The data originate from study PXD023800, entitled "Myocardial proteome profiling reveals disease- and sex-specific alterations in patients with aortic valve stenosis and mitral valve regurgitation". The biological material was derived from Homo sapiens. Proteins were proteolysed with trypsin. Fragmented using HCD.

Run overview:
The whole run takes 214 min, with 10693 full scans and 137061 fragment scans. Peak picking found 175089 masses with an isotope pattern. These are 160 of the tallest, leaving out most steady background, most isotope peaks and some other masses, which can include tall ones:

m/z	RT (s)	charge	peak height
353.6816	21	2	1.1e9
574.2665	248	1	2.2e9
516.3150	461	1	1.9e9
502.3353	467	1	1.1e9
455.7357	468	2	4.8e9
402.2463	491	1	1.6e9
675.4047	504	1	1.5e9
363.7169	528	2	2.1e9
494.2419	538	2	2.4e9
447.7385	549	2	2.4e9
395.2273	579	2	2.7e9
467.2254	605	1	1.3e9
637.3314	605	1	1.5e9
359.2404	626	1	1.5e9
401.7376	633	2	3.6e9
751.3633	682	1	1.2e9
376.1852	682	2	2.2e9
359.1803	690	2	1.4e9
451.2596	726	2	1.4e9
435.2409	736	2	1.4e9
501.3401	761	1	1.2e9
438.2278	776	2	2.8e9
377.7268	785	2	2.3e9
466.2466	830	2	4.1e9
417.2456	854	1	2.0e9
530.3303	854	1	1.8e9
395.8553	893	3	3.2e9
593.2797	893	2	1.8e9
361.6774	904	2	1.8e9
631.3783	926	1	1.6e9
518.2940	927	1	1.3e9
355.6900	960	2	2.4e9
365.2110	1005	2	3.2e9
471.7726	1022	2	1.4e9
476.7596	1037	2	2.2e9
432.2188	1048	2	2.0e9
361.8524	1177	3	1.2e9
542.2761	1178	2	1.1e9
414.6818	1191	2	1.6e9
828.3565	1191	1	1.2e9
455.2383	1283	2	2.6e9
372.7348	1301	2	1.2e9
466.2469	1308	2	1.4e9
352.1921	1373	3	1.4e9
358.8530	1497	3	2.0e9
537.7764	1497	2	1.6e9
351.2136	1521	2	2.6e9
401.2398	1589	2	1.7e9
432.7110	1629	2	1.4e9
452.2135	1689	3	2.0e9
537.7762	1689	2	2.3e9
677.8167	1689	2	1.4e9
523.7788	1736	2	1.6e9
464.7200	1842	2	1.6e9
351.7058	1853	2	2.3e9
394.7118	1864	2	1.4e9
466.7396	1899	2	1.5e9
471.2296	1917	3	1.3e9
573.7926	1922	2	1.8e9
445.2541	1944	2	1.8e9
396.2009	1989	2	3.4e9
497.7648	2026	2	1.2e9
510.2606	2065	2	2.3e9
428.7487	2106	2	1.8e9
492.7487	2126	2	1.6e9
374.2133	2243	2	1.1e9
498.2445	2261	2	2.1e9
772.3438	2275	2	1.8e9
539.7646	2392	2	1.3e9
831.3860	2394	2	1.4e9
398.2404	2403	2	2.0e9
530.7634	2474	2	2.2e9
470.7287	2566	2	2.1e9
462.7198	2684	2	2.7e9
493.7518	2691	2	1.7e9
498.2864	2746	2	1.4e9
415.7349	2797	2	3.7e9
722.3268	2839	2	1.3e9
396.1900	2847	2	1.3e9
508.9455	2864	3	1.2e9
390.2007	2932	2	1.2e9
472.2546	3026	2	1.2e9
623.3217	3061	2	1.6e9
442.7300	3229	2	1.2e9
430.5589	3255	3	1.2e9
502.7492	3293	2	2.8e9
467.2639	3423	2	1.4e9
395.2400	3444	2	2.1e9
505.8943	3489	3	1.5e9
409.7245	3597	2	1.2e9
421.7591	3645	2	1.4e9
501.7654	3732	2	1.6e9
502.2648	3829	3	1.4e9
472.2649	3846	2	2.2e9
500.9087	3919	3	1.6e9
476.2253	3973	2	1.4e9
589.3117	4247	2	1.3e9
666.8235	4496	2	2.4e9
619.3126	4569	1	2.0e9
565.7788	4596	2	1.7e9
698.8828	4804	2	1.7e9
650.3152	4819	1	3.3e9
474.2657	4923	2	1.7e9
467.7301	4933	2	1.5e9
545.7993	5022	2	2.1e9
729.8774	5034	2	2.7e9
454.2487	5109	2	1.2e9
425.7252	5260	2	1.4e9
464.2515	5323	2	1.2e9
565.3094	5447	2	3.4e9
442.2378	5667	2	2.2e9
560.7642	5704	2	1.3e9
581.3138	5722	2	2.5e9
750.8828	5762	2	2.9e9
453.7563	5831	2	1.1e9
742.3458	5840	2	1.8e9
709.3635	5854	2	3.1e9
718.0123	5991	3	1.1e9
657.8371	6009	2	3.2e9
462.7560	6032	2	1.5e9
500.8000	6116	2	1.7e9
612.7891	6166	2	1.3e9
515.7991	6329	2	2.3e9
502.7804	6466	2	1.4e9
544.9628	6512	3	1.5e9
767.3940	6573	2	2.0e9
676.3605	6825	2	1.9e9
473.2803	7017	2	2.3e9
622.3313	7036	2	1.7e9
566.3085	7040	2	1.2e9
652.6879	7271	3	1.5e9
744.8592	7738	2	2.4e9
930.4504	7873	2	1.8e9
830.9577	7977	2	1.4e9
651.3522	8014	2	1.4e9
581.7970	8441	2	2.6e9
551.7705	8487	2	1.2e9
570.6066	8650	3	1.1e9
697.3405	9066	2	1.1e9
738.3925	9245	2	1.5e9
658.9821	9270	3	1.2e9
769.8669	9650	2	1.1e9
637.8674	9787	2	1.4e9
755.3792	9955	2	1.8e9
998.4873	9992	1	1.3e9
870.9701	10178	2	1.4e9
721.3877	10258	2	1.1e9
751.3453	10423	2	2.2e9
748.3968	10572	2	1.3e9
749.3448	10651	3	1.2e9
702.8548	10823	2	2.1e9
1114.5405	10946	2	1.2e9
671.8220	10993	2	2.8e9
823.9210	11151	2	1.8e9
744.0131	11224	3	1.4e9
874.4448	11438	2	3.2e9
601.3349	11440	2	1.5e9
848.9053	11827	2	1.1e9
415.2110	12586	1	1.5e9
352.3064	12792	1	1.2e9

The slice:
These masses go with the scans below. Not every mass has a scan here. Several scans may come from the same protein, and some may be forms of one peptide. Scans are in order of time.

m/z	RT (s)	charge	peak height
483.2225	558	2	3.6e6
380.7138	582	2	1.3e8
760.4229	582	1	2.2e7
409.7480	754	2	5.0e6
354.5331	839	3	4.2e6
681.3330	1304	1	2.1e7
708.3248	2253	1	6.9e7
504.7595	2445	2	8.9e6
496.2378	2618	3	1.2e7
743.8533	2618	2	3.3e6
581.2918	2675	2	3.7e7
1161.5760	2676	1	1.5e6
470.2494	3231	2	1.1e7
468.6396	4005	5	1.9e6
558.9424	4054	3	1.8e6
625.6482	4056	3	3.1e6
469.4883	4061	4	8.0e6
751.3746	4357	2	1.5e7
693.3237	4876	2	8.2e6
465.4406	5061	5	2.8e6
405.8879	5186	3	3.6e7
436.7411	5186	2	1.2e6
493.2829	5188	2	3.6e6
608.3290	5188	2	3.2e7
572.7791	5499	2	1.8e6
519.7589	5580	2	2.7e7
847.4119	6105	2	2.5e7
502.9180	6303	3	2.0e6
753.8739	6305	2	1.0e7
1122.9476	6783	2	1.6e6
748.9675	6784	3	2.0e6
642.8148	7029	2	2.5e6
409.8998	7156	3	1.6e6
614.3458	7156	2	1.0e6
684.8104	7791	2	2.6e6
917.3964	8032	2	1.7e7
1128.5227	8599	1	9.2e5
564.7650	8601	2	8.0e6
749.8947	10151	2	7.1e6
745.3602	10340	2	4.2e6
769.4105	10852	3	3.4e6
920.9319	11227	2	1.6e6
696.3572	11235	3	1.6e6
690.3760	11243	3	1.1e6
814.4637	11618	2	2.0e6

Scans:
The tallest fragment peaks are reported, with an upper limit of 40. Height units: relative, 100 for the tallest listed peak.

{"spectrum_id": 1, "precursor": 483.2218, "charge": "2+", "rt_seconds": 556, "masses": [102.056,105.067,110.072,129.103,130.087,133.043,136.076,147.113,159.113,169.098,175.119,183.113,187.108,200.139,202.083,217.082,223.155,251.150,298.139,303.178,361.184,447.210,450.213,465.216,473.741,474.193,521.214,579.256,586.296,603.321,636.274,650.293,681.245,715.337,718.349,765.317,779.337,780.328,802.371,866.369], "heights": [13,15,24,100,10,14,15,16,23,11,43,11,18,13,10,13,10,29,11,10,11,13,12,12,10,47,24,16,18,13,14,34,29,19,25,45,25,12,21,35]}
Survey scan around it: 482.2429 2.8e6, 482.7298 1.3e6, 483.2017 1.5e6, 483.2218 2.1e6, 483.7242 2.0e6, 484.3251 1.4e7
Fragment assignments:
175.119,y1 +R
303.178,y3 +AG
450.213,y4 +M(ox)
579.256,y5 +E
650.293,y6 +A
779.337,y7 +E
866.369,y8 +S
187.108,b2 +VS
586.296,y6-CH4SO
715.337,y7-CH4SO
802.371,y8-CH4SO
169.098,b2-H2O
298.139,b3-H2O
159.113,a2
102.056,imm E
Best hit: VSEAEM(ox)AGR (confident, 99%)
From: Fibulin-2 (FBLN2, P98095)

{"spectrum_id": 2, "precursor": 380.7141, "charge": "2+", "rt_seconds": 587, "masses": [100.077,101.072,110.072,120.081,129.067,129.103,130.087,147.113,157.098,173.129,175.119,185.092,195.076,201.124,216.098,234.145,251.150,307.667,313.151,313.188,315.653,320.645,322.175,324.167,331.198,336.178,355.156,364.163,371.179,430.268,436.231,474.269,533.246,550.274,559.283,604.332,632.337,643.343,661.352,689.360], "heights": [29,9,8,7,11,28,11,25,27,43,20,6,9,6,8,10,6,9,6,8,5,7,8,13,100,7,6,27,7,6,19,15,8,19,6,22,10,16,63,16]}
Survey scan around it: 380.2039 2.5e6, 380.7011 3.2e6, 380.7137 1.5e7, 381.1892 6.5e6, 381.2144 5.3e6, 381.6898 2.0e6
Fragment assignments:
147.113,y1 +K
234.145,y2 +S
331.198,y3 +P
430.268,y4 +V
604.332,y6 +SS
661.352,y7 +G
157.098,b2 +VG
130.087,y1-NH3
313.188,y3-H2O
643.343,y7-H2O
322.175,y7-H2O 2+
313.151,b4-H2O
129.103,a2
185.092,internal PS
Best hit: VGSSVPSK (confident, 99%)
From: Myomesin-3 (MYOM3, Q5VTT5)

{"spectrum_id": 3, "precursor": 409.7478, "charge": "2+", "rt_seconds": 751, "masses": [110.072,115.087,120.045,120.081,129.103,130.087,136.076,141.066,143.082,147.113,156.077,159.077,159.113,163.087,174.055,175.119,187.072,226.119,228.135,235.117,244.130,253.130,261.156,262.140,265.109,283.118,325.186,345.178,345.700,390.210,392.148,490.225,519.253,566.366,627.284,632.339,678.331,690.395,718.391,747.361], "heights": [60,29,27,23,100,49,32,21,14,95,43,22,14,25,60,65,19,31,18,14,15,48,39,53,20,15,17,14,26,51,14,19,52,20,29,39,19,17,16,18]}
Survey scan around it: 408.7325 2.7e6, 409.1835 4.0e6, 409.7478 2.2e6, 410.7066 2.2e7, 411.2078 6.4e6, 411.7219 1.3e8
Fragment assignments:
156.077,y1 +H
253.130,y2 +P
690.395,y6
345.700,y6 2+
566.366,b5
110.072,imm H
Best hit: KPQVLPH (possible, 40%)
From: Fibulin-2 (FBLN2, P98095), if the peptide is right

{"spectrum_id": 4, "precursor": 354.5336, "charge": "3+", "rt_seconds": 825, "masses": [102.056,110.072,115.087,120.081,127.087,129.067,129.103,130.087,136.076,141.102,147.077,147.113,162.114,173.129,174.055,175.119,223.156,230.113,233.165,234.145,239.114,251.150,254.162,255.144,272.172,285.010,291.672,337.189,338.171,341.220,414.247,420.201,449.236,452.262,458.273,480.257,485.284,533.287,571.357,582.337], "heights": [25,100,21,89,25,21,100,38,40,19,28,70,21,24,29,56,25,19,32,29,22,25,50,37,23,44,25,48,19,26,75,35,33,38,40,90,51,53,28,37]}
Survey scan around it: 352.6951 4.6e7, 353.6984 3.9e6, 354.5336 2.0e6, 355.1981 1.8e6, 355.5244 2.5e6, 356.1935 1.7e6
Fragment assignments:
175.119,y1 +R
272.172,y2 +P
414.247,y4 +AA
485.284,y5 +A
582.337,y6 +P
291.672,y6 2+
254.162,b2 +RP
480.257,b4 +PE
255.144,y2-NH3
452.262,a4
102.056,imm E
Best hit: RPPEPAAAPR (confident, 99%)
From: Fibulin-2 (FBLN2, P98095)

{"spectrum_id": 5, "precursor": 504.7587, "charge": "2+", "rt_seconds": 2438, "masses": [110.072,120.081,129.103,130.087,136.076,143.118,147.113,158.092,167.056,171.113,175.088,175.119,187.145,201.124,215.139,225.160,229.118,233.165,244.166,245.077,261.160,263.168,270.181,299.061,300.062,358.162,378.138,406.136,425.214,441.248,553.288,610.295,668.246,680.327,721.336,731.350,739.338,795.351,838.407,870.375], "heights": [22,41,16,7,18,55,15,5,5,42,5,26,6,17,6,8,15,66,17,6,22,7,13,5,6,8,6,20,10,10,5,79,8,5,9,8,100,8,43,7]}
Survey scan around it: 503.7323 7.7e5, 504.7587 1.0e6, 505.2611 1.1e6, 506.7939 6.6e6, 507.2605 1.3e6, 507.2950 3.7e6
Fragment assignments:
175.119,y1 +R
425.214,y3 +SY
610.295,y5 +GQ
739.338,y6 +E
838.407,y7 +V
171.113,b2 +GL
270.181,b3 +V
158.092,y1-NH3
143.118,a2
201.124,internal VE-CO
229.118,internal VE
136.076,imm Y
Best hit: GLVEGQSYR (confident, 99%)
From: Myomesin-3 (MYOM3, Q5VTT5)

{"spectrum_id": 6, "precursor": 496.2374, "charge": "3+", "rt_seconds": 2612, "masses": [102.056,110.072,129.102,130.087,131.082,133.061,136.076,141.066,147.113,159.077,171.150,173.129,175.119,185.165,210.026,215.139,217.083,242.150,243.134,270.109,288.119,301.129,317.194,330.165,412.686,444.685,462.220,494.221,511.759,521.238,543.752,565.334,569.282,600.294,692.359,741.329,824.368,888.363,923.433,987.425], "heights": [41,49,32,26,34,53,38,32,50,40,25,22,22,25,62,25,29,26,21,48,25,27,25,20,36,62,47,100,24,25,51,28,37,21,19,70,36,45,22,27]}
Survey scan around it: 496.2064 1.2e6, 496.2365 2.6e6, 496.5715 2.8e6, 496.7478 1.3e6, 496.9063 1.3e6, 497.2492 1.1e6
Fragment assignments:
175.119,y1 +R
317.194,y3 +AA
569.282,y5 +HD
741.329,y7 +GD
888.363,y8 +M(ox)
444.685,y8 2+
987.425,y9 +V
494.221,y9 2+
543.752,y10 2+ +V
600.294,y11 2+ +L
159.077,b2 +AS
288.119,b3 +E
824.368,y8-CH4SO
412.686,y8-CH4SO 2+
923.433,y9-CH4SO
462.220,y9-CH4SO 2+
141.066,b2-H2O
270.109,b3-H2O
131.082,a2
215.139,internal EL-CO
217.083,internal SE
243.134,internal EL
330.165,internal SEL
102.056,imm E
110.072,imm H
Best hit: ASELVVM(ox)GDHDAAR (confident, 99%)
From: Myomesin-3 (MYOM3, Q5VTT5)

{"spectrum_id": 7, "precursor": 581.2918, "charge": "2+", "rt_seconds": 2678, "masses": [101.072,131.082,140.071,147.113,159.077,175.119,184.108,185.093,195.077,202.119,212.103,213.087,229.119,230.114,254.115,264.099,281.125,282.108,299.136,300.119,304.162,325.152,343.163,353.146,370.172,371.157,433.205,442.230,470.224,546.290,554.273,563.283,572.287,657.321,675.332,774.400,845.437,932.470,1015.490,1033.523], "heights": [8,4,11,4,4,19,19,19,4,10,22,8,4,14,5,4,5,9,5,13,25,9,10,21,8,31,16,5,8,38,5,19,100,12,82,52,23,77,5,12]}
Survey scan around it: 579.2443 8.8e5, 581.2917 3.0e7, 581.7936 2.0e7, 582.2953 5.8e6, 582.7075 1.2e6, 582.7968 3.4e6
Fragment assignments:
175.119,y1 +R
304.162,y2 +E
433.205,y3 +E
546.290,y4 +L
675.332,y5 +E
774.400,y6 +V
845.437,y7 +A
932.470,y8 +S
1033.523,y9 +T
230.114,b2 +QT
657.321,y5-H2O
212.103,b2-H2O
213.087,b2-NH3
299.136,b3-H2O
300.119,b3-NH3
370.172,b4-H2O
371.157,b4-NH3
470.224,b5-NH3
101.072,a1
202.119,a2
572.287,precursor-H2O 2+
131.082,internal SA-CO
159.077,internal SA
229.119,internal VE
Best hit: QTSAVELEER (confident, 99%)
From: Myomesin-3 (MYOM3, Q5VTT5)

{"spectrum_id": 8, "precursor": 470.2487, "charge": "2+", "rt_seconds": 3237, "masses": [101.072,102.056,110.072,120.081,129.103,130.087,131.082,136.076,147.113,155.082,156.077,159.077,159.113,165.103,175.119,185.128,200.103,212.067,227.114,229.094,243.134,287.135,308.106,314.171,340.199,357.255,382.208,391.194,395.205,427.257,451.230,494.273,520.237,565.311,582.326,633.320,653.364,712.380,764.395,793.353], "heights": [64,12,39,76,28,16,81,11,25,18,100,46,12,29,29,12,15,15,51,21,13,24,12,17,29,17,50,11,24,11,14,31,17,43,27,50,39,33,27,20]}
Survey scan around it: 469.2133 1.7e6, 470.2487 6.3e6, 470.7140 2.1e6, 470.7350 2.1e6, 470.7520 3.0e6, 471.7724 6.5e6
Fragment assignments:
156.077,y1 +H
227.114,y2 +A
340.199,y3 +L
582.326,y5 +LE
653.364,y6 +A
159.077,b2 +SA
287.135,b3 +Q
451.230,y4-H2O
764.395,y7-NH3
382.208,y7-H2O 2+
131.082,a2
185.128,internal AL
200.103,internal AQ
243.134,internal LE
314.171,internal ALE
427.257,internal ALEL
101.072,imm Q
102.056,imm E
110.072,imm H
Best hit: SAQALELAH (confident, 99%)
From: Transmembrane protein 143 (TMEM143, Q96AN5)

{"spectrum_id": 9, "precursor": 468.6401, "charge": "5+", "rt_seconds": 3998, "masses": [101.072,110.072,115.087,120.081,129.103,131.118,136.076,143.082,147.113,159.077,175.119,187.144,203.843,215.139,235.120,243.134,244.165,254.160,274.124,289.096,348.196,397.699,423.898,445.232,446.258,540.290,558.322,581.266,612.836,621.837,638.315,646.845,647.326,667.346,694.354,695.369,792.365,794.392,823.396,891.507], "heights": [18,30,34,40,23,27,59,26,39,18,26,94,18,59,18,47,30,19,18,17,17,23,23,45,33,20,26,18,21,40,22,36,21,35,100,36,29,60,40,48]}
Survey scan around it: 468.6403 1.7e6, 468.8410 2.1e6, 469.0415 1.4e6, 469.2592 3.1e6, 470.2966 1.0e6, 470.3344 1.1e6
Fragment assignments:
175.119,y1 +R
540.290,y4 +EVH
667.346,y11 2+
445.232,y11 3+
215.139,b2 +TL
187.144,a2
101.072,imm Q
110.072,imm H
Best hit: TLPHSLGGAGDPRPPQAM(ox)EVHR (possible, 60%)
From: Myomesin-3 (MYOM3, Q5VTT5), if the peptide is right

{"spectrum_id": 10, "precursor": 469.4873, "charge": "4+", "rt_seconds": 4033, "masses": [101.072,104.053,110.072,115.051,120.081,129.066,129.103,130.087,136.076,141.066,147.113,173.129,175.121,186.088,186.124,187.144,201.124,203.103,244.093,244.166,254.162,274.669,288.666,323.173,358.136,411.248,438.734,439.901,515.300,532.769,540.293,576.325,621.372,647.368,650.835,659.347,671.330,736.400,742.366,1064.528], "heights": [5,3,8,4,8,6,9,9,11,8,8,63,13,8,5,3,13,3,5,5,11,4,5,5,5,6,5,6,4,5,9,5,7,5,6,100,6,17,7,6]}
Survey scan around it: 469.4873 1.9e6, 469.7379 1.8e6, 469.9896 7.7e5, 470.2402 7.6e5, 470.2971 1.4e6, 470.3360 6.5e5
Fragment assignments:
175.121,y1 +R
411.248,y3 +VH
540.293,y4 +E
671.330,y5 +M
742.366,y6 +A
1064.528,y9 +PPQ
532.769,y9 2+
659.347,y11 2+ +PR
439.901,y11 3+
201.124,b2 +SL
650.835,y11-NH3 2+
173.129,a2
115.051,internal GG
129.066,internal GA
186.088,internal GGA
244.093,internal AGD
254.162,internal PR
323.173,internal PPQ
576.325,internal PRPPQ
647.368,internal PRPPQA
101.072,imm Q
104.053,imm M
110.072,imm H
Best hit: SLGGAGDPRPPQAMEVHR (probable, 90%)
From: Myomesin-3 (MYOM3, Q5VTT5)

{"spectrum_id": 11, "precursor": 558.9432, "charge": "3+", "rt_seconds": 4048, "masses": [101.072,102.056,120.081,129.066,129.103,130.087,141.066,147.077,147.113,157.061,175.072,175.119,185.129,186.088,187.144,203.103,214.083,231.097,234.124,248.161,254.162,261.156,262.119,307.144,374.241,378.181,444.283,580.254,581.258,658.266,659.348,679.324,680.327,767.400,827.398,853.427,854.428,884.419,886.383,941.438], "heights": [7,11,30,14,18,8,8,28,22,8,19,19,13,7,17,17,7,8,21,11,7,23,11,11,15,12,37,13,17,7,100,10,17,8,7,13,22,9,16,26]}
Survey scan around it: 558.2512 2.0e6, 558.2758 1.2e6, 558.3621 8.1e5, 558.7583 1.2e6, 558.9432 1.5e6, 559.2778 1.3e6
Fragment assignments:
175.119,y1 +R
659.348,y11 2+
186.088,b3 +GGA
101.072,imm Q
102.056,imm E
Best hit: GGAGDPRPPQAMEVHR (possible, 55%)
From: Myomesin-3 (MYOM3, Q5VTT5), if the peptide is right

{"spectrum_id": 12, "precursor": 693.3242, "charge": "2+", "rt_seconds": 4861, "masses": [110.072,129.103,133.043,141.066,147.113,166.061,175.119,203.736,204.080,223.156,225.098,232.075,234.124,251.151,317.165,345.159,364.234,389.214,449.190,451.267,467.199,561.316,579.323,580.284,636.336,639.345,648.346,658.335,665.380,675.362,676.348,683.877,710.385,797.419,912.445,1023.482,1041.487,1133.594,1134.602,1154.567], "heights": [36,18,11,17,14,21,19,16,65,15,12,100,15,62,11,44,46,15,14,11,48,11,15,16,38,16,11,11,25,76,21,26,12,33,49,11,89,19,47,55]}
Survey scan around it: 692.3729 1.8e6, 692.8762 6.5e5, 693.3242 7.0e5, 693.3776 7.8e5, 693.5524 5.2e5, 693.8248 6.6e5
Fragment assignments:
175.119,y1 +R
639.345,y5
710.385,y6 +A
797.419,y7 +S
912.445,y8 +D
1041.487,y9 +E
1154.567,y10 +I
232.075,b2 +C(cam)A
345.159,b3 +I
1023.482,y9-H2O
133.043,a1
204.080,a2
317.165,a3
Best hit: C(cam)AIEDSATYTVR (confident, 99%)
From: Myomesin-3 (MYOM3, Q5VTT5)

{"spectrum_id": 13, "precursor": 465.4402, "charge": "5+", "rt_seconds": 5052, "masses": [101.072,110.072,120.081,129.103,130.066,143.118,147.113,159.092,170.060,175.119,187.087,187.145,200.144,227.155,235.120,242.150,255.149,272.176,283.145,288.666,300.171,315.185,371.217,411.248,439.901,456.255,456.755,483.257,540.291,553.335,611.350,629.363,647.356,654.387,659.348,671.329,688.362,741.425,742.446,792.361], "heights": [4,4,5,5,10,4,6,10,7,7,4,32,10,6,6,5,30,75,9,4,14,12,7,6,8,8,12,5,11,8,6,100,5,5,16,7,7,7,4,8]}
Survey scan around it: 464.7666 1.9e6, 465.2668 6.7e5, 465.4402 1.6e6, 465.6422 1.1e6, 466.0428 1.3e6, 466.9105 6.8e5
Against scan 10, the neutral mass is about 448.24 Da heavier. The peaks in common include scan 10's y1, y3, y4, y5, y11 2+ and y11 3+.
Fragment assignments:
175.119,y1 +R
411.248,y3 +VH
540.291,y4 +E
671.329,y5 +M
659.348,y11 2+
439.901,y11 3+
187.145,a2
101.072,imm Q
110.072,imm H
Best hit: TLPHSLGGAGDPRPPQAMEVHR (possible, 60%)
From: Myomesin-3 (MYOM3, Q5VTT5), if the peptide is right

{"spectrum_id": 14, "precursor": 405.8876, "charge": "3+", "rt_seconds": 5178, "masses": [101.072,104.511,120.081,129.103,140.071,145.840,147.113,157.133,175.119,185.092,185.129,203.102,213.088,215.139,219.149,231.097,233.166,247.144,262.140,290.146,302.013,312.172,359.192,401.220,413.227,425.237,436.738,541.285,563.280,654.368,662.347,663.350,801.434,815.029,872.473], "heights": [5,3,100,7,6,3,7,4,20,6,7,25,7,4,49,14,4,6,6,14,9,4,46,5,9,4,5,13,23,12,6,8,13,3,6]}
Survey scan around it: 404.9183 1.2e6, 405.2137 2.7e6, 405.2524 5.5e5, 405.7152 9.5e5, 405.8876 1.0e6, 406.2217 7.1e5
Fragment assignments:
175.119,y1 +R
312.172,y2 +H
413.227,y3 +T
541.285,y4 +Q
654.368,y5 +L
801.434,y6 +F
401.220,y6 2+
872.473,y7 +A
436.738,y7 2+
231.097,b2 +TE
262.140,y4-H2O 2+
213.088,b2-H2O
203.102,a2
157.133,internal IA-CO
185.129,internal IA
101.072,imm Q
120.081,imm F
Best hit: TEIAFLQTHR (confident, 99%)
From: Myomesin-3 (MYOM3, Q5VTT5)

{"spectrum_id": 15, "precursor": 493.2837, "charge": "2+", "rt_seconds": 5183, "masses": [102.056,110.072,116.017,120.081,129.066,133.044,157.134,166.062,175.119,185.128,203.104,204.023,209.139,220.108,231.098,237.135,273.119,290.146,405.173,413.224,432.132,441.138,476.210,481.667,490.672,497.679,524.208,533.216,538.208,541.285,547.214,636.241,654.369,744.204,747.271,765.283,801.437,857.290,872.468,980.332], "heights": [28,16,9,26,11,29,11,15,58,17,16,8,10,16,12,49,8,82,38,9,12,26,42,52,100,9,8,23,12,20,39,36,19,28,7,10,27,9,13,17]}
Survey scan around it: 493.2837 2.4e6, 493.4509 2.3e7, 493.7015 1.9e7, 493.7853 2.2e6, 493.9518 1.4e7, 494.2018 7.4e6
Compared with scan 14, this peptide measures about 230.09 Da lighter. The two peak together, so the shorter may have broken off the longer in the ion source. Recurring here: scan 14's y1, y3, y4, y5, y6 and y7.
Fragment assignments:
175.119,y1 +R
413.224,y3 +TH
541.285,y4 +Q
654.369,y5 +L
801.437,y6 +F
872.468,y7 +A
185.128,b2 +IA
157.134,a2
110.072,imm H
120.081,imm F
Best hit: IAFLQTHR (confident, 99%)
From: Myomesin-3 (MYOM3, Q5VTT5)

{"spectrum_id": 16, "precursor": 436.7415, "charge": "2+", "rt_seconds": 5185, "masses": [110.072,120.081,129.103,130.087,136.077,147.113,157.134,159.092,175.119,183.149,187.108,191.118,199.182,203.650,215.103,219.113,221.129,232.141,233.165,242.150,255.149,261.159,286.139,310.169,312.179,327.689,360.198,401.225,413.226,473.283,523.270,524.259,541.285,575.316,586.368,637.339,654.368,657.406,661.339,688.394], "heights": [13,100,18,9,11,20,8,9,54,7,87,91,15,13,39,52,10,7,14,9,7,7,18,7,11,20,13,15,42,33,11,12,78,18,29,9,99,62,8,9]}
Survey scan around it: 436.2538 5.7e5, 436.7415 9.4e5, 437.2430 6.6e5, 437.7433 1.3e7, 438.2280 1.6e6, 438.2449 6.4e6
Compared with scan 15, the neutral mass is about 113.08 Da lighter. The two peak together, so the shorter may have broken off the longer in the ion source. Shared peaks include that scan's y1, y3, y4 and y5.
Fragment assignments:
175.119,y1 +R
312.179,y2 +H
413.226,y3 +T
541.285,y4 +Q
654.368,y5 +L
327.689,y5 2+
401.225,y6 2+ +F
219.113,b2 +AF
523.270,y4-H2O
524.259,y4-NH3
637.339,y5-NH3
191.118,a2
233.165,internal FL-CO
242.150,internal LQ
261.159,internal FL
110.072,imm H
120.081,imm F
Best hit: AFLQTHR (confident, 99%)
From: Myomesin-3 (MYOM3, Q5VTT5)

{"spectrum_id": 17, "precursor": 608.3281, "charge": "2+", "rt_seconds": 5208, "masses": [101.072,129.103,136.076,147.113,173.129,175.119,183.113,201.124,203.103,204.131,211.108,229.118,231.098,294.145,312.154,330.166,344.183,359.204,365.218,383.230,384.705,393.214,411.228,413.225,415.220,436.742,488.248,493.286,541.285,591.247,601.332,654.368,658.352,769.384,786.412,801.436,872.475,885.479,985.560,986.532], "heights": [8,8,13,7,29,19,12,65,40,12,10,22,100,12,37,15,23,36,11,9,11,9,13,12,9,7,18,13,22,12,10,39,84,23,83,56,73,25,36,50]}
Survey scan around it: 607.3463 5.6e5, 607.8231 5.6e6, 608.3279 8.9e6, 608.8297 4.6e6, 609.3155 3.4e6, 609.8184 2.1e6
The same neutral mass as scan 14, at another charge. Shared peaks include scan 14's b2, y1, y3, y4, y5, y6, y7 and y7 2+.
Fragment assignments:
175.119,y1 +R
413.225,y3 +TH
541.285,y4 +Q
654.368,y5 +L
801.436,y6 +F
872.475,y7 +A
436.742,y7 2+
985.560,y8 +I
493.286,y8 2+
231.098,b2 +TE
344.183,b3 +I
415.220,b4 +A
786.412,b7-NH3
203.103,a2
101.072,imm Q
Best hit: TEIAFLQTHR (confident, 99%)
From: Myomesin-3 (MYOM3, Q5VTT5)

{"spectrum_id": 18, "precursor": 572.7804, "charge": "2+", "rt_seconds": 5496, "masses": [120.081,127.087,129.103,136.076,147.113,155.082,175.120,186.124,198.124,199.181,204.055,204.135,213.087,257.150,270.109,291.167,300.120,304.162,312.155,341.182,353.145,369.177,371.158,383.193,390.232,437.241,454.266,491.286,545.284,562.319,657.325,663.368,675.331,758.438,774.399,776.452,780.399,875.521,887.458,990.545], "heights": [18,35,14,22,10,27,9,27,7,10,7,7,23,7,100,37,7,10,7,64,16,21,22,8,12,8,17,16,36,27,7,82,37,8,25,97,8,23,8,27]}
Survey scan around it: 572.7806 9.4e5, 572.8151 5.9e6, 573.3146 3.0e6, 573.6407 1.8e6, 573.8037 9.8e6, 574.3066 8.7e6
Relative to scan 7, the neutral mass is about 17.02 Da lighter. Recurring here: that scan's y1, y2, y5 and y6. Shifted by that mass: scan 7's b2 to 213.087.
Fragment assignments:
175.120,y1 +R
304.162,y2 +E
675.331,y5 +ELE
774.399,y6 +V
213.087,b2 +(pyro)-QT
300.120,b3 +S
371.158,b4 +A
657.325,y5-H2O
353.145,b4-H2O
Best hit: (pyro)-QTSAVELEER (confident, 99%)
From: Myomesin-3 (MYOM3, Q5VTT5)
Probable second peptide in the scan: GPDVLTATVSGK, charge 2, m/z 572.81; its peaks: y1 147.113, b2 155.082, y2 204.135, b3 270.109, y3 291.167, b4 369.177, y5 491.286, y6 562.319, y7 663.368, y8 776.452, y9 875.521, y10 990.545

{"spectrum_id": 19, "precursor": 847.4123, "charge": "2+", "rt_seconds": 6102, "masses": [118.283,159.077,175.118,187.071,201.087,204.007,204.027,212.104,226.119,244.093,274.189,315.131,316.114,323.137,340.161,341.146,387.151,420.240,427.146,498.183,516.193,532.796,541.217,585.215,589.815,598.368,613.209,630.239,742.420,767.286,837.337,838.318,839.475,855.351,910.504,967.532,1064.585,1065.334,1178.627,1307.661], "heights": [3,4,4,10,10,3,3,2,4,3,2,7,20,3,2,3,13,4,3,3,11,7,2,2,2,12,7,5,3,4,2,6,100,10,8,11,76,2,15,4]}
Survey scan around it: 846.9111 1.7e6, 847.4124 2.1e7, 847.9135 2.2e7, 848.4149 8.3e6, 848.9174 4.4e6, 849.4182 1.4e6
Fragment assignments:
175.118,y1 +R
274.189,y2 +V
598.368,y5 +PLN
742.420,y7 +GS
839.475,y8 +P
420.240,y8 2+
910.504,y9 +A
967.532,y10 +G
1064.585,y11 +P
532.796,y11 2+
1178.627,y12 +N
589.815,y12 2+
1307.661,y13 +E
187.071,b2 +DA
316.114,b3 +E
387.151,b4 +A
516.193,b5 +E
630.239,b6 +N
855.351,b9 +PGA
498.183,b5-H2O
613.209,b6-NH3
767.286,b8-NH3
837.337,b9-H2O
838.318,b9-NH3
159.077,a2
201.087,internal AE
212.104,internal NP
226.119,internal PGA
244.093,internal EN
315.131,internal AEN
323.137,internal ENP-H2O
340.161,internal NPGA
341.146,internal ENP
Best hit: DAEAENPGAPGSPLNVR (confident, 99%)
From: Myomesin-3 (MYOM3, Q5VTT5)

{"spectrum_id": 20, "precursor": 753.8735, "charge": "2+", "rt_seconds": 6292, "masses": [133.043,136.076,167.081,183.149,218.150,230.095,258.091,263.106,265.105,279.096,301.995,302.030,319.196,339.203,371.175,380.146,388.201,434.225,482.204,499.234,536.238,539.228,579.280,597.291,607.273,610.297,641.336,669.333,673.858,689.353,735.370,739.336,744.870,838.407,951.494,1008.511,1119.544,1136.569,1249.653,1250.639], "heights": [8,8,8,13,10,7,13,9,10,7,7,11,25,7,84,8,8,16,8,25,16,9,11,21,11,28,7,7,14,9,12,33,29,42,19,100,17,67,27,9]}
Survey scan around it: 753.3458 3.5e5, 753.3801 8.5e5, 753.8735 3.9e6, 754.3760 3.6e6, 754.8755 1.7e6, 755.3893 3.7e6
Compared with scan 5, this peptide measures about 498.23 Da heavier. Shared peaks include that scan's y5, y6 and y7. Shifted by that mass: scan 5's b2 to 669.333 (b6 here).
Fragment assignments:
610.297,y5
739.336,y6 +E
838.407,y7 +V
951.494,y8 +L
1008.511,y9 +G
1136.569,y10 +Q
1249.653,y11 +I
673.858,y12 2+ +P
258.091,b2 +C(cam)P
371.175,b3 +I
499.234,b4 +Q
669.333,b6 +GL
1119.544,y10-NH3
482.204,b4-NH3
539.228,b5-NH3
133.043,a1
230.095,a2
744.870,precursor-H2O 2+
339.203,internal PIQ
136.076,imm Y
Best hit: C(cam)PIQGLVEGQSYR (confident, 99%)
From: Myomesin-3 (MYOM3, Q5VTT5)

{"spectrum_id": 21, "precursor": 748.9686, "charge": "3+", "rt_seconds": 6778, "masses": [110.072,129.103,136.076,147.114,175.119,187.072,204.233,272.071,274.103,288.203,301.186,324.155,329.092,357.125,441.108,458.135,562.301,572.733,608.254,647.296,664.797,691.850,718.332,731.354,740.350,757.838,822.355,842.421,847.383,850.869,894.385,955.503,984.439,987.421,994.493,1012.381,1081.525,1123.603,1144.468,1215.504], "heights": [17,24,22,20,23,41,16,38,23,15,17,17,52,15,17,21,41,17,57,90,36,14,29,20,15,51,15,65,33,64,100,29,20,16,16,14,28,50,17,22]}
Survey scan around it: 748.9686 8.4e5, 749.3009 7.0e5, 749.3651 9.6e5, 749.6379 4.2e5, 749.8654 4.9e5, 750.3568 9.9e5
Fragment assignments:
175.119,y1 +R
647.296,y6
324.155,y6 2+
718.332,y7 +A
847.383,y8 +E
984.439,y9 +H
1144.468,y10 +C(cam)
572.733,y10 2+
1215.504,y11 +A
608.254,y11 2+
664.797,y12 2+ +I
757.838,y13 2+ +W
822.355,y14 2+ +E
850.869,y15 2+ +G
894.385,y16 2+ +S
987.421,y18 2+ +GE
272.071,b2 +C(cam)Q(-nh3)
329.092,b3 +G
458.135,b4 +E
441.108,b4-NH3
1012.381,b9-H2O
187.072,internal GE
274.103,internal GES
110.072,imm H
Best hit: C(cam)Q(-nh3)GESGEWIAC(cam)HEAPGGTC(cam)R (probable, 90%)
From: Myomesin-3 (MYOM3, Q5VTT5)

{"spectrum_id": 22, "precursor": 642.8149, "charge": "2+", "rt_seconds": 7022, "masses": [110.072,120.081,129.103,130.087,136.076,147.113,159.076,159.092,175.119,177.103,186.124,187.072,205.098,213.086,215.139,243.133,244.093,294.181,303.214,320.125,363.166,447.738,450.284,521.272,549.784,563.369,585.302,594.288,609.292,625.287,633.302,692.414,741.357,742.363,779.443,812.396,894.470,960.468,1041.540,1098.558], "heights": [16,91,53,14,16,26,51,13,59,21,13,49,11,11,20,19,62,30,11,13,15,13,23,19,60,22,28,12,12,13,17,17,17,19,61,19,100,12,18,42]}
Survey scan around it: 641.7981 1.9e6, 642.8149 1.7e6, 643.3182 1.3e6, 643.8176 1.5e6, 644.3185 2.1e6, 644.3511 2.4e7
Fragment assignments:
175.119,y1 +R
303.214,y2 +K
450.284,y3 +F
563.369,y4 +I
692.414,y5 +E
779.443,y6 +S
894.470,y7 +D
447.738,y7 2+
1041.540,y8 +F
521.272,y8 2+
1098.558,y9 +G
549.784,y9 2+
585.302,y10 2+ +A
187.072,b2 +DA
244.093,b3 +G
159.076,a2
177.103,internal GF-CO
205.098,internal GF
215.139,internal EI-CO
243.133,internal EI
320.125,internal GFD
120.081,imm F
Best hit: DAGFDSEIFKR (confident, 99%)
From: Myomesin-3 (MYOM3, Q5VTT5)

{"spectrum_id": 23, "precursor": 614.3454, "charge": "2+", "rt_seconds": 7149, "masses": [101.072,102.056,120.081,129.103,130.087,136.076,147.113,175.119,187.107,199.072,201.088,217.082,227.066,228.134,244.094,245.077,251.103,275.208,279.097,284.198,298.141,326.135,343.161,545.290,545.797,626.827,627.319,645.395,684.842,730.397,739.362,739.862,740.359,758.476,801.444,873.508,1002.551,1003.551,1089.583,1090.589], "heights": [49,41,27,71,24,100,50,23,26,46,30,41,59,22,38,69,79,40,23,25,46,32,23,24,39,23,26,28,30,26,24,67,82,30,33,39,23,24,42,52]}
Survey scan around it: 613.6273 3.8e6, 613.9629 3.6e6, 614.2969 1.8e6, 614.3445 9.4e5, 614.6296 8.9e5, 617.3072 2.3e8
Fragment assignments:
175.119,y1 +R
730.397,y6
801.444,y7 +A
201.088,b2 +EA
102.056,a1
120.081,imm F
Best hit: EALLAHSFLAR (probable, 90%)
From: Transmembrane protein 143 (TMEM143, Q96AN5)
Probable second peptide in the scan: EDVQDYSEDLQEIKK, charge 3, m/z 613.63; its peaks: y1 147.113, b2 245.077, y2 275.208, y5 645.395, y6 758.476, y7 873.508, y8 1002.551, y9 1089.583

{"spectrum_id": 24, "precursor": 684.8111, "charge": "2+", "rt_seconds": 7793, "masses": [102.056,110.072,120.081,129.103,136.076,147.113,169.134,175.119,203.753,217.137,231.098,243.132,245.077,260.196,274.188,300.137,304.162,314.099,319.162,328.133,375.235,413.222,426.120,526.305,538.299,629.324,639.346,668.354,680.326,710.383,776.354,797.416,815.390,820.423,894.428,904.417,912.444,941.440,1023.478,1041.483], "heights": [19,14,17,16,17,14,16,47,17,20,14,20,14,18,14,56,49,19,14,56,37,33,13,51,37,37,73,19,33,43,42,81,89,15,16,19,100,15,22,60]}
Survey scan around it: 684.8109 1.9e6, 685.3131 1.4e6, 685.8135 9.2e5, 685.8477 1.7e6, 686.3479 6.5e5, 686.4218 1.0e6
Against scan 12, the neutral mass is about 17.03 Da lighter. The peaks in common include scan 12's y1, y5, y6, y7, y8 and y9. Shifted by that mass: scan 12's b3 to 328.133.
Fragment assignments:
175.119,y1 +R
274.188,y2 +V
375.235,y3 +T
538.299,y4 +Y
639.346,y5 +T
710.383,y6 +A
797.416,y7 +S
912.444,y8 +D
1041.483,y9 +E
328.133,b3 +C(pyrocam)AI
894.428,y8-H2O
1023.478,y9-H2O
300.137,a3
243.132,internal IE
245.077,internal ED
102.056,imm E
136.076,imm Y
Best hit: C(pyrocam)AIEDSATYTVR (likely, 70%)
From: Myomesin-3 (MYOM3, Q5VTT5), if the peptide is right

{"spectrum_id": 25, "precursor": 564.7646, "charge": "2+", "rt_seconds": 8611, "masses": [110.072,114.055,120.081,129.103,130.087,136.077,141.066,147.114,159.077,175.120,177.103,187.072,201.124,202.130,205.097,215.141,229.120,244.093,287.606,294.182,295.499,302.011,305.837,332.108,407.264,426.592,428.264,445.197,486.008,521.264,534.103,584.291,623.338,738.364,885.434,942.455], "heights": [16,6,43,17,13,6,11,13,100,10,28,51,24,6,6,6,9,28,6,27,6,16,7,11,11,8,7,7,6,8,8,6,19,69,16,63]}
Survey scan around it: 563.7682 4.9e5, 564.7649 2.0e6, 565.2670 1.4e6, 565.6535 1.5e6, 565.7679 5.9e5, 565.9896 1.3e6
Against scan 22, the neutral mass is about 156.10 Da lighter. Shared peaks include that scan's b2 and b3. Shifted by that mass: that scan's y2 to 147.114 (y1 here), y3 to 294.182 (y2 here), y4 to 407.264 (y3 here), y6 to 623.338 (y5 here), y7 to 738.364 (y6 here).
Fragment assignments:
147.114,y1 +K
294.182,y2 +F
407.264,y3 +I
623.338,y5 +SE
738.364,y6 +D
885.434,y7 +F
942.455,y8 +G
187.072,b2 +DA
244.093,b3 +G
129.103,y1-H2O
130.087,y1-NH3
159.077,a2
177.103,internal GF-CO
205.097,internal GF
332.108,internal DSE
120.081,imm F
Best hit: DAGFDSEIFK (confident, 99%)
From: Myomesin-3 (MYOM3, Q5VTT5)

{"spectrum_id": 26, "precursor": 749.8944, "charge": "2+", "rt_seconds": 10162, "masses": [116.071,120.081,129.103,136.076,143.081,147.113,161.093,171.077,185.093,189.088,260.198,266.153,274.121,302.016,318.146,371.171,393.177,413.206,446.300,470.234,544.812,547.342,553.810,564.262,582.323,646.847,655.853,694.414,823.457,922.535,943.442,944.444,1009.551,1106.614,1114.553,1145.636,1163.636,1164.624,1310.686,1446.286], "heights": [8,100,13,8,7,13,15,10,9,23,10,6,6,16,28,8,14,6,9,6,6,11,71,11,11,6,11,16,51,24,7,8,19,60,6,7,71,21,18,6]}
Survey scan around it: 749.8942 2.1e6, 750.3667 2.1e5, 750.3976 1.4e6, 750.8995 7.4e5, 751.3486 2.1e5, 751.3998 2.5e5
Fragment assignments:
147.113,y1 +K
260.198,y2 +L
446.300,y4 +SV
547.342,y5 +T
694.414,y6 +F
823.457,y7 +E
922.535,y8 +V
1009.551,y9 +S
1106.614,y10 +P
553.810,y10 2+
1163.636,y11 +G
582.323,y11 2+
1310.686,y12 +F
655.853,y12 2+
189.088,b2 +ST
393.177,b4 +FG
129.103,y1-H2O
544.812,y10-H2O 2+
1145.636,y11-H2O
646.847,y12-H2O 2+
171.077,b2-H2O
318.146,b3-H2O
161.093,a2
185.093,internal PS
413.206,internal PSVE
120.081,imm F
Best hit: STFGPSVEFTSVLK (confident, 99%)
From: Myomesin-3 (MYOM3, Q5VTT5)

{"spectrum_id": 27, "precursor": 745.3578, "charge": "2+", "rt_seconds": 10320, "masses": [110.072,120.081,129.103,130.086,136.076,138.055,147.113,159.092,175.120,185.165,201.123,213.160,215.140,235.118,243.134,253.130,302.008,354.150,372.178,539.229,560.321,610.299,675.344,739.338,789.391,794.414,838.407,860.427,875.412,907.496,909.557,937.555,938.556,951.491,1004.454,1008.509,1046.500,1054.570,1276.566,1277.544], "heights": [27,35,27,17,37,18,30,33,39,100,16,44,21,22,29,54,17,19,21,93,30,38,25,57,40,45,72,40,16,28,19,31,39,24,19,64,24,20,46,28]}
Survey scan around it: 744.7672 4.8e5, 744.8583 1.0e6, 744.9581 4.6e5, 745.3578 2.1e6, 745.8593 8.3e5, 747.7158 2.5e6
Fragment assignments:
147.113,y1 +K
560.321,y5
675.344,y6 +D
789.391,y7 +N
860.427,y8 +A
1046.500,y9 +W
1276.566,y11 +DD
213.160,b2 +IV
129.103,y1-H2O
130.086,y1-NH3
185.165,a2
159.092,imm W
Best hit: IVDDWANDGWGLK with an M+1 precursor (likely, 80%)
From: Calnexin (CANX, P27824), if the peptide is right

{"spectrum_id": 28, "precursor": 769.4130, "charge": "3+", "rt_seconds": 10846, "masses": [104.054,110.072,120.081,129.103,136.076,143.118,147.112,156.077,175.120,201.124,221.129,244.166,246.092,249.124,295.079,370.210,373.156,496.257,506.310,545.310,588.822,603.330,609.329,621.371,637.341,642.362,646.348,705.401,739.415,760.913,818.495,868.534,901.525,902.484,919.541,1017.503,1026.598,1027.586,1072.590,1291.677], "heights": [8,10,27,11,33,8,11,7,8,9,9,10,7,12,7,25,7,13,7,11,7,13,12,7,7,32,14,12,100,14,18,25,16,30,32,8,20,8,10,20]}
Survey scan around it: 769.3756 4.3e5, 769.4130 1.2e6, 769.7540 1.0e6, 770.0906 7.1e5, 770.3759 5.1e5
Fragment assignments:
147.112,y1 +K
244.166,y2 +P
545.310,y5 +PGF
642.362,y6 +P
739.415,y7 +P
370.210,y7 2+
902.484,y8 +Y
1072.590,y10 +GL
506.310,b5
705.401,b7 +QA
818.495,b8 +L
919.541,b9 +T
1291.677,b13
646.348,b13 2+
129.103,y1-H2O
901.525,b9-H2O
609.329,b12-NH3 2+
637.341,b13-H2O 2+
373.156,internal PSMG
496.257,internal PPPGF
104.054,imm M
110.072,imm H
120.081,imm F
136.076,imm Y
Best hit: ALAHLQALTPSMGLYPPPGFPK (probable, 90%)
From: Transmembrane protein 143 (TMEM143, Q96AN5)

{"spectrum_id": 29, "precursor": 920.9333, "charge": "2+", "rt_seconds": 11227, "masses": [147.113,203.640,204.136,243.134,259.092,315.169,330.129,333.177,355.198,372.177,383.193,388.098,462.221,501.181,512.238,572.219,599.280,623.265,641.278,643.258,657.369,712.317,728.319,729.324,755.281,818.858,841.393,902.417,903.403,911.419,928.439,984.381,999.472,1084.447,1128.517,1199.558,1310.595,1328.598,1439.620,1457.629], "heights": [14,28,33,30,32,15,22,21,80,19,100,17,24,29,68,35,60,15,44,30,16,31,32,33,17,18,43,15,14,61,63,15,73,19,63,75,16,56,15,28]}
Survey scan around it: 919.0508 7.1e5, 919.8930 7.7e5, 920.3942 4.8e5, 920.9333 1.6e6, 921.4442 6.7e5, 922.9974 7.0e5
Fragment assignments:
147.113,y1 +K
204.136,y2 +G
333.177,y3 +E
462.221,y4 +E
599.280,y5 +H
728.319,y6 +E
928.439,y8 +SL
999.472,y9 +A
1128.517,y10 +E
1199.558,y11 +A
1328.598,y12 +E
1457.629,y13 +E
729.324,y13 2+
315.169,y3-H2O
911.419,y8-NH3
1310.595,y12-H2O
1439.620,y13-H2O
243.134,internal LE
259.092,internal EE
330.129,internal EEA
372.177,internal LEE
Best hit: QAALEEAEASLEHEEGK (confident, 99%)
From: Myosin-1 (MYH1, P12882) (or a close relative)

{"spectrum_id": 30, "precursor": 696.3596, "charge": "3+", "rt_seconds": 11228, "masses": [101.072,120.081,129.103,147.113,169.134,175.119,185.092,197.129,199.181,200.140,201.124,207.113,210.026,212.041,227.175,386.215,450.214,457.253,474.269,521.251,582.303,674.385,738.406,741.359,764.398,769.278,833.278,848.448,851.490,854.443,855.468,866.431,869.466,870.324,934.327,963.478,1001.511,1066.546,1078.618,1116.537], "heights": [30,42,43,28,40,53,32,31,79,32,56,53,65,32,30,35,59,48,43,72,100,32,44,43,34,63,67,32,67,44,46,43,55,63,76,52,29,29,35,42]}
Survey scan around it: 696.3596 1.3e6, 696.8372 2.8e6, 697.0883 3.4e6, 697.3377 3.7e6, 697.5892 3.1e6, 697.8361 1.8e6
Fragment assignments:
175.119,y1 +R
474.269,y4 +LAD
674.385,y6 +SI
848.448,y8 +SS
963.478,y9 +D
207.113,a2
120.081,imm F
Best hit: SFSGPPEPVLLDSSSILADR (probable, 90%)
From: Protein transport protein Sec23A (SEC23A, Q15436)

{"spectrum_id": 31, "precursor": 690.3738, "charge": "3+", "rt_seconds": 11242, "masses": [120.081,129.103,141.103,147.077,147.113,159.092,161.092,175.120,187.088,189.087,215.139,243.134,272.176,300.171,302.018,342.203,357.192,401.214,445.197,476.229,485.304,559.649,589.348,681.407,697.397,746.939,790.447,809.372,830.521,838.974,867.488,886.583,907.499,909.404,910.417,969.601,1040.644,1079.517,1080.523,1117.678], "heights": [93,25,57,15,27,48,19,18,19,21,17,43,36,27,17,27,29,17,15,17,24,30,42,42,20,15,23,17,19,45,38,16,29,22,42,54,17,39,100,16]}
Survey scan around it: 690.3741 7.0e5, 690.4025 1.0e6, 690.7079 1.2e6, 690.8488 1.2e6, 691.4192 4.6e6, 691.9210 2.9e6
Against scan 26, the neutral mass is about 570.33 Da heavier. Recurring here: scan 26's b2. Moved by the same mass, divided by the ion's charge: scan 26's y2 to 830.521 (y7 here), y5 to 1117.678 (y10 here), y10 2+ to 838.974 (y15 2+ here), y11 2+ to 867.488 (y16 2+ here).
Fragment assignments:
175.120,y1 +R
589.348,y5
830.521,y7 +LK
1117.678,y10 +TSV
697.397,y12 2+ +EF
746.939,y13 2+ +V
790.447,y14 2+ +S
838.974,y15 2+ +P
867.488,y16 2+ +G
189.087,b2 +ST
161.092,a2
120.081,imm F
Best hit: STFGPSVEFTSVLKPVFAR (confident, 99%)
From: Myomesin-3 (MYOM3, Q5VTT5)

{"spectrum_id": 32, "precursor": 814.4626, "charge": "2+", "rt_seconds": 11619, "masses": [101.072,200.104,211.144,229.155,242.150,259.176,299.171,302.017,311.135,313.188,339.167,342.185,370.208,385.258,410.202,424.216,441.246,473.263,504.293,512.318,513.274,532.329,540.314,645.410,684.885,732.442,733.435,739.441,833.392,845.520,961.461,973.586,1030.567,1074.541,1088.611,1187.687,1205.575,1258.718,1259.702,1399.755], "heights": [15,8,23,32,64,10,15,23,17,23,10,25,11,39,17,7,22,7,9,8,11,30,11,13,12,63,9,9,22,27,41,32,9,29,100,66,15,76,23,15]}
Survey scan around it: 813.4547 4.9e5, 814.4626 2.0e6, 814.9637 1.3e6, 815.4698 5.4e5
Fragment assignments:
229.155,y2 +PL
385.258,y3 +R
532.329,y4 +F
645.410,y5 +L
732.442,y6 +S
845.520,y7 +L
973.586,y8 +Q
1088.611,y9 +D
1187.687,y10 +V
1258.718,y11 +A
242.150,b3 +GAL
370.208,b4 +Q
441.246,b5 +A
540.314,b6 +V
1399.755,b13
211.144,y2-H2O
684.885,y12-H2O 2+
424.216,b5-NH3
101.072,a2
512.318,a6
200.104,internal QA
299.171,internal QAV
313.188,internal ALQ
504.293,internal SLFR
Best hit: GALQAVDQLSLFRPL (confident, 99%)
From: 2-hydroxyacyl-CoA lyase 2 (ILVBL, A1L0T0)

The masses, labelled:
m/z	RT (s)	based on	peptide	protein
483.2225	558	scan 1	VSEAEM(ox)AGR	FBLN2
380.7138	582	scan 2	VGSSVPSK	MYOM3
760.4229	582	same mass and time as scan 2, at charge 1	VGSSVPSK	MYOM3
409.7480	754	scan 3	KPQVLPH (only a guess)	FBLN2, if the peptide is right
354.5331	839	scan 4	RPPEPAAAPR	FBLN2
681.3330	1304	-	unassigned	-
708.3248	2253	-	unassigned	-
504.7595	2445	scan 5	GLVEGQSYR	MYOM3
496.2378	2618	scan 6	ASELVVM(ox)GDHDAAR	MYOM3
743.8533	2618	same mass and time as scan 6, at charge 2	ASELVVM(ox)GDHDAAR	MYOM3
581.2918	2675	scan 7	QTSAVELEER	MYOM3
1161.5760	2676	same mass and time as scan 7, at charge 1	QTSAVELEER	MYOM3
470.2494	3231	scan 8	SAQALELAH	TMEM143
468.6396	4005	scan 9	TLPHSLGGAGDPRPPQAM(ox)EVHR (uncertain)	MYOM3, if the peptide is right
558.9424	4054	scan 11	GGAGDPRPPQAMEVHR (uncertain)	MYOM3, if the peptide is right
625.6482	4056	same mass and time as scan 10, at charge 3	SLGGAGDPRPPQAMEVHR	MYOM3
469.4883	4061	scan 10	SLGGAGDPRPPQAMEVHR	MYOM3
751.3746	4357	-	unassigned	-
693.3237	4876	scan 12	C(cam)AIEDSATYTVR	MYOM3
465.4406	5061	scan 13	TLPHSLGGAGDPRPPQAMEVHR (uncertain)	MYOM3, if the peptide is right
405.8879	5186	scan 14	TEIAFLQTHR	MYOM3
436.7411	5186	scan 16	AFLQTHR	MYOM3
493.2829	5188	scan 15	IAFLQTHR	MYOM3
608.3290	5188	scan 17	TEIAFLQTHR	MYOM3
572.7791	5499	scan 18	(pyro)-QTSAVELEER	MYOM3
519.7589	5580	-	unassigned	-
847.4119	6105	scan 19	DAEAENPGAPGSPLNVR	MYOM3
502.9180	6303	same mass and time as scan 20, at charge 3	C(cam)PIQGLVEGQSYR	MYOM3
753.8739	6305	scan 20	C(cam)PIQGLVEGQSYR	MYOM3
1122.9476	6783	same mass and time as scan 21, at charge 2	C(cam)Q(-nh3)GESGEWIAC(cam)HEAPGGTC(cam)R	MYOM3
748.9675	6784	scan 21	C(cam)Q(-nh3)GESGEWIAC(cam)HEAPGGTC(cam)R	MYOM3
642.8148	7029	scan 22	DAGFDSEIFKR	MYOM3
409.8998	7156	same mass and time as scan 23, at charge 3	EALLAHSFLAR	TMEM143
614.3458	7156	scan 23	EALLAHSFLAR	TMEM143
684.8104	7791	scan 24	C(pyrocam)AIEDSATYTVR (uncertain)	MYOM3, if the peptide is right
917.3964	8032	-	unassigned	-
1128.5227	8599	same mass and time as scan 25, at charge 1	DAGFDSEIFK	MYOM3
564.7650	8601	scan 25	DAGFDSEIFK	MYOM3
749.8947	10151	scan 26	STFGPSVEFTSVLK	MYOM3
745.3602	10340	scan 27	IVDDWANDGWGLK with an M+1 precursor (uncertain)	CANX, if the peptide is right
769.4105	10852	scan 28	ALAHLQALTPSMGLYPPPGFPK	TMEM143
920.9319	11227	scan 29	QAALEEAEASLEHEEGK	MYH1 (or a close relative)
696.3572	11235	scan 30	SFSGPPEPVLLDSSSILADR	SEC23A
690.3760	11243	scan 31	STFGPSVEFTSVLKPVFAR	MYOM3
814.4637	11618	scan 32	GALQAVDQLSLFRPL	ILVBL

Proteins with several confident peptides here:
- Scans 1 and 4: 2 peptides of Fibulin-2 (FBLN2, P98095). These scans cover residues 566-575 and 577-585 of its 1184 residues. Scan 3 may belong here too.
- Scans 2, 5, 6, 7, 10, 12, 14, 15, 16, 17, 18, 19, 20, 21, 22, 25, 26 and 31: 16 peptides of Myomesin-3 (MYOM3, Q5VTT5). These scans cover residues 6-23, 88-97, 111-120, 220-231, 254-283, 364-380, 412-444 and 453-474 of its 1437 residues. Scans 9, 11, 13 and 24 may belong here too.
- Scans 8, 23 and 28: 3 peptides of Transmembrane protein 143 (TMEM143, Q96AN5). These scans cover residues 332-340, 368-378 and 417-438 of its 459 residues.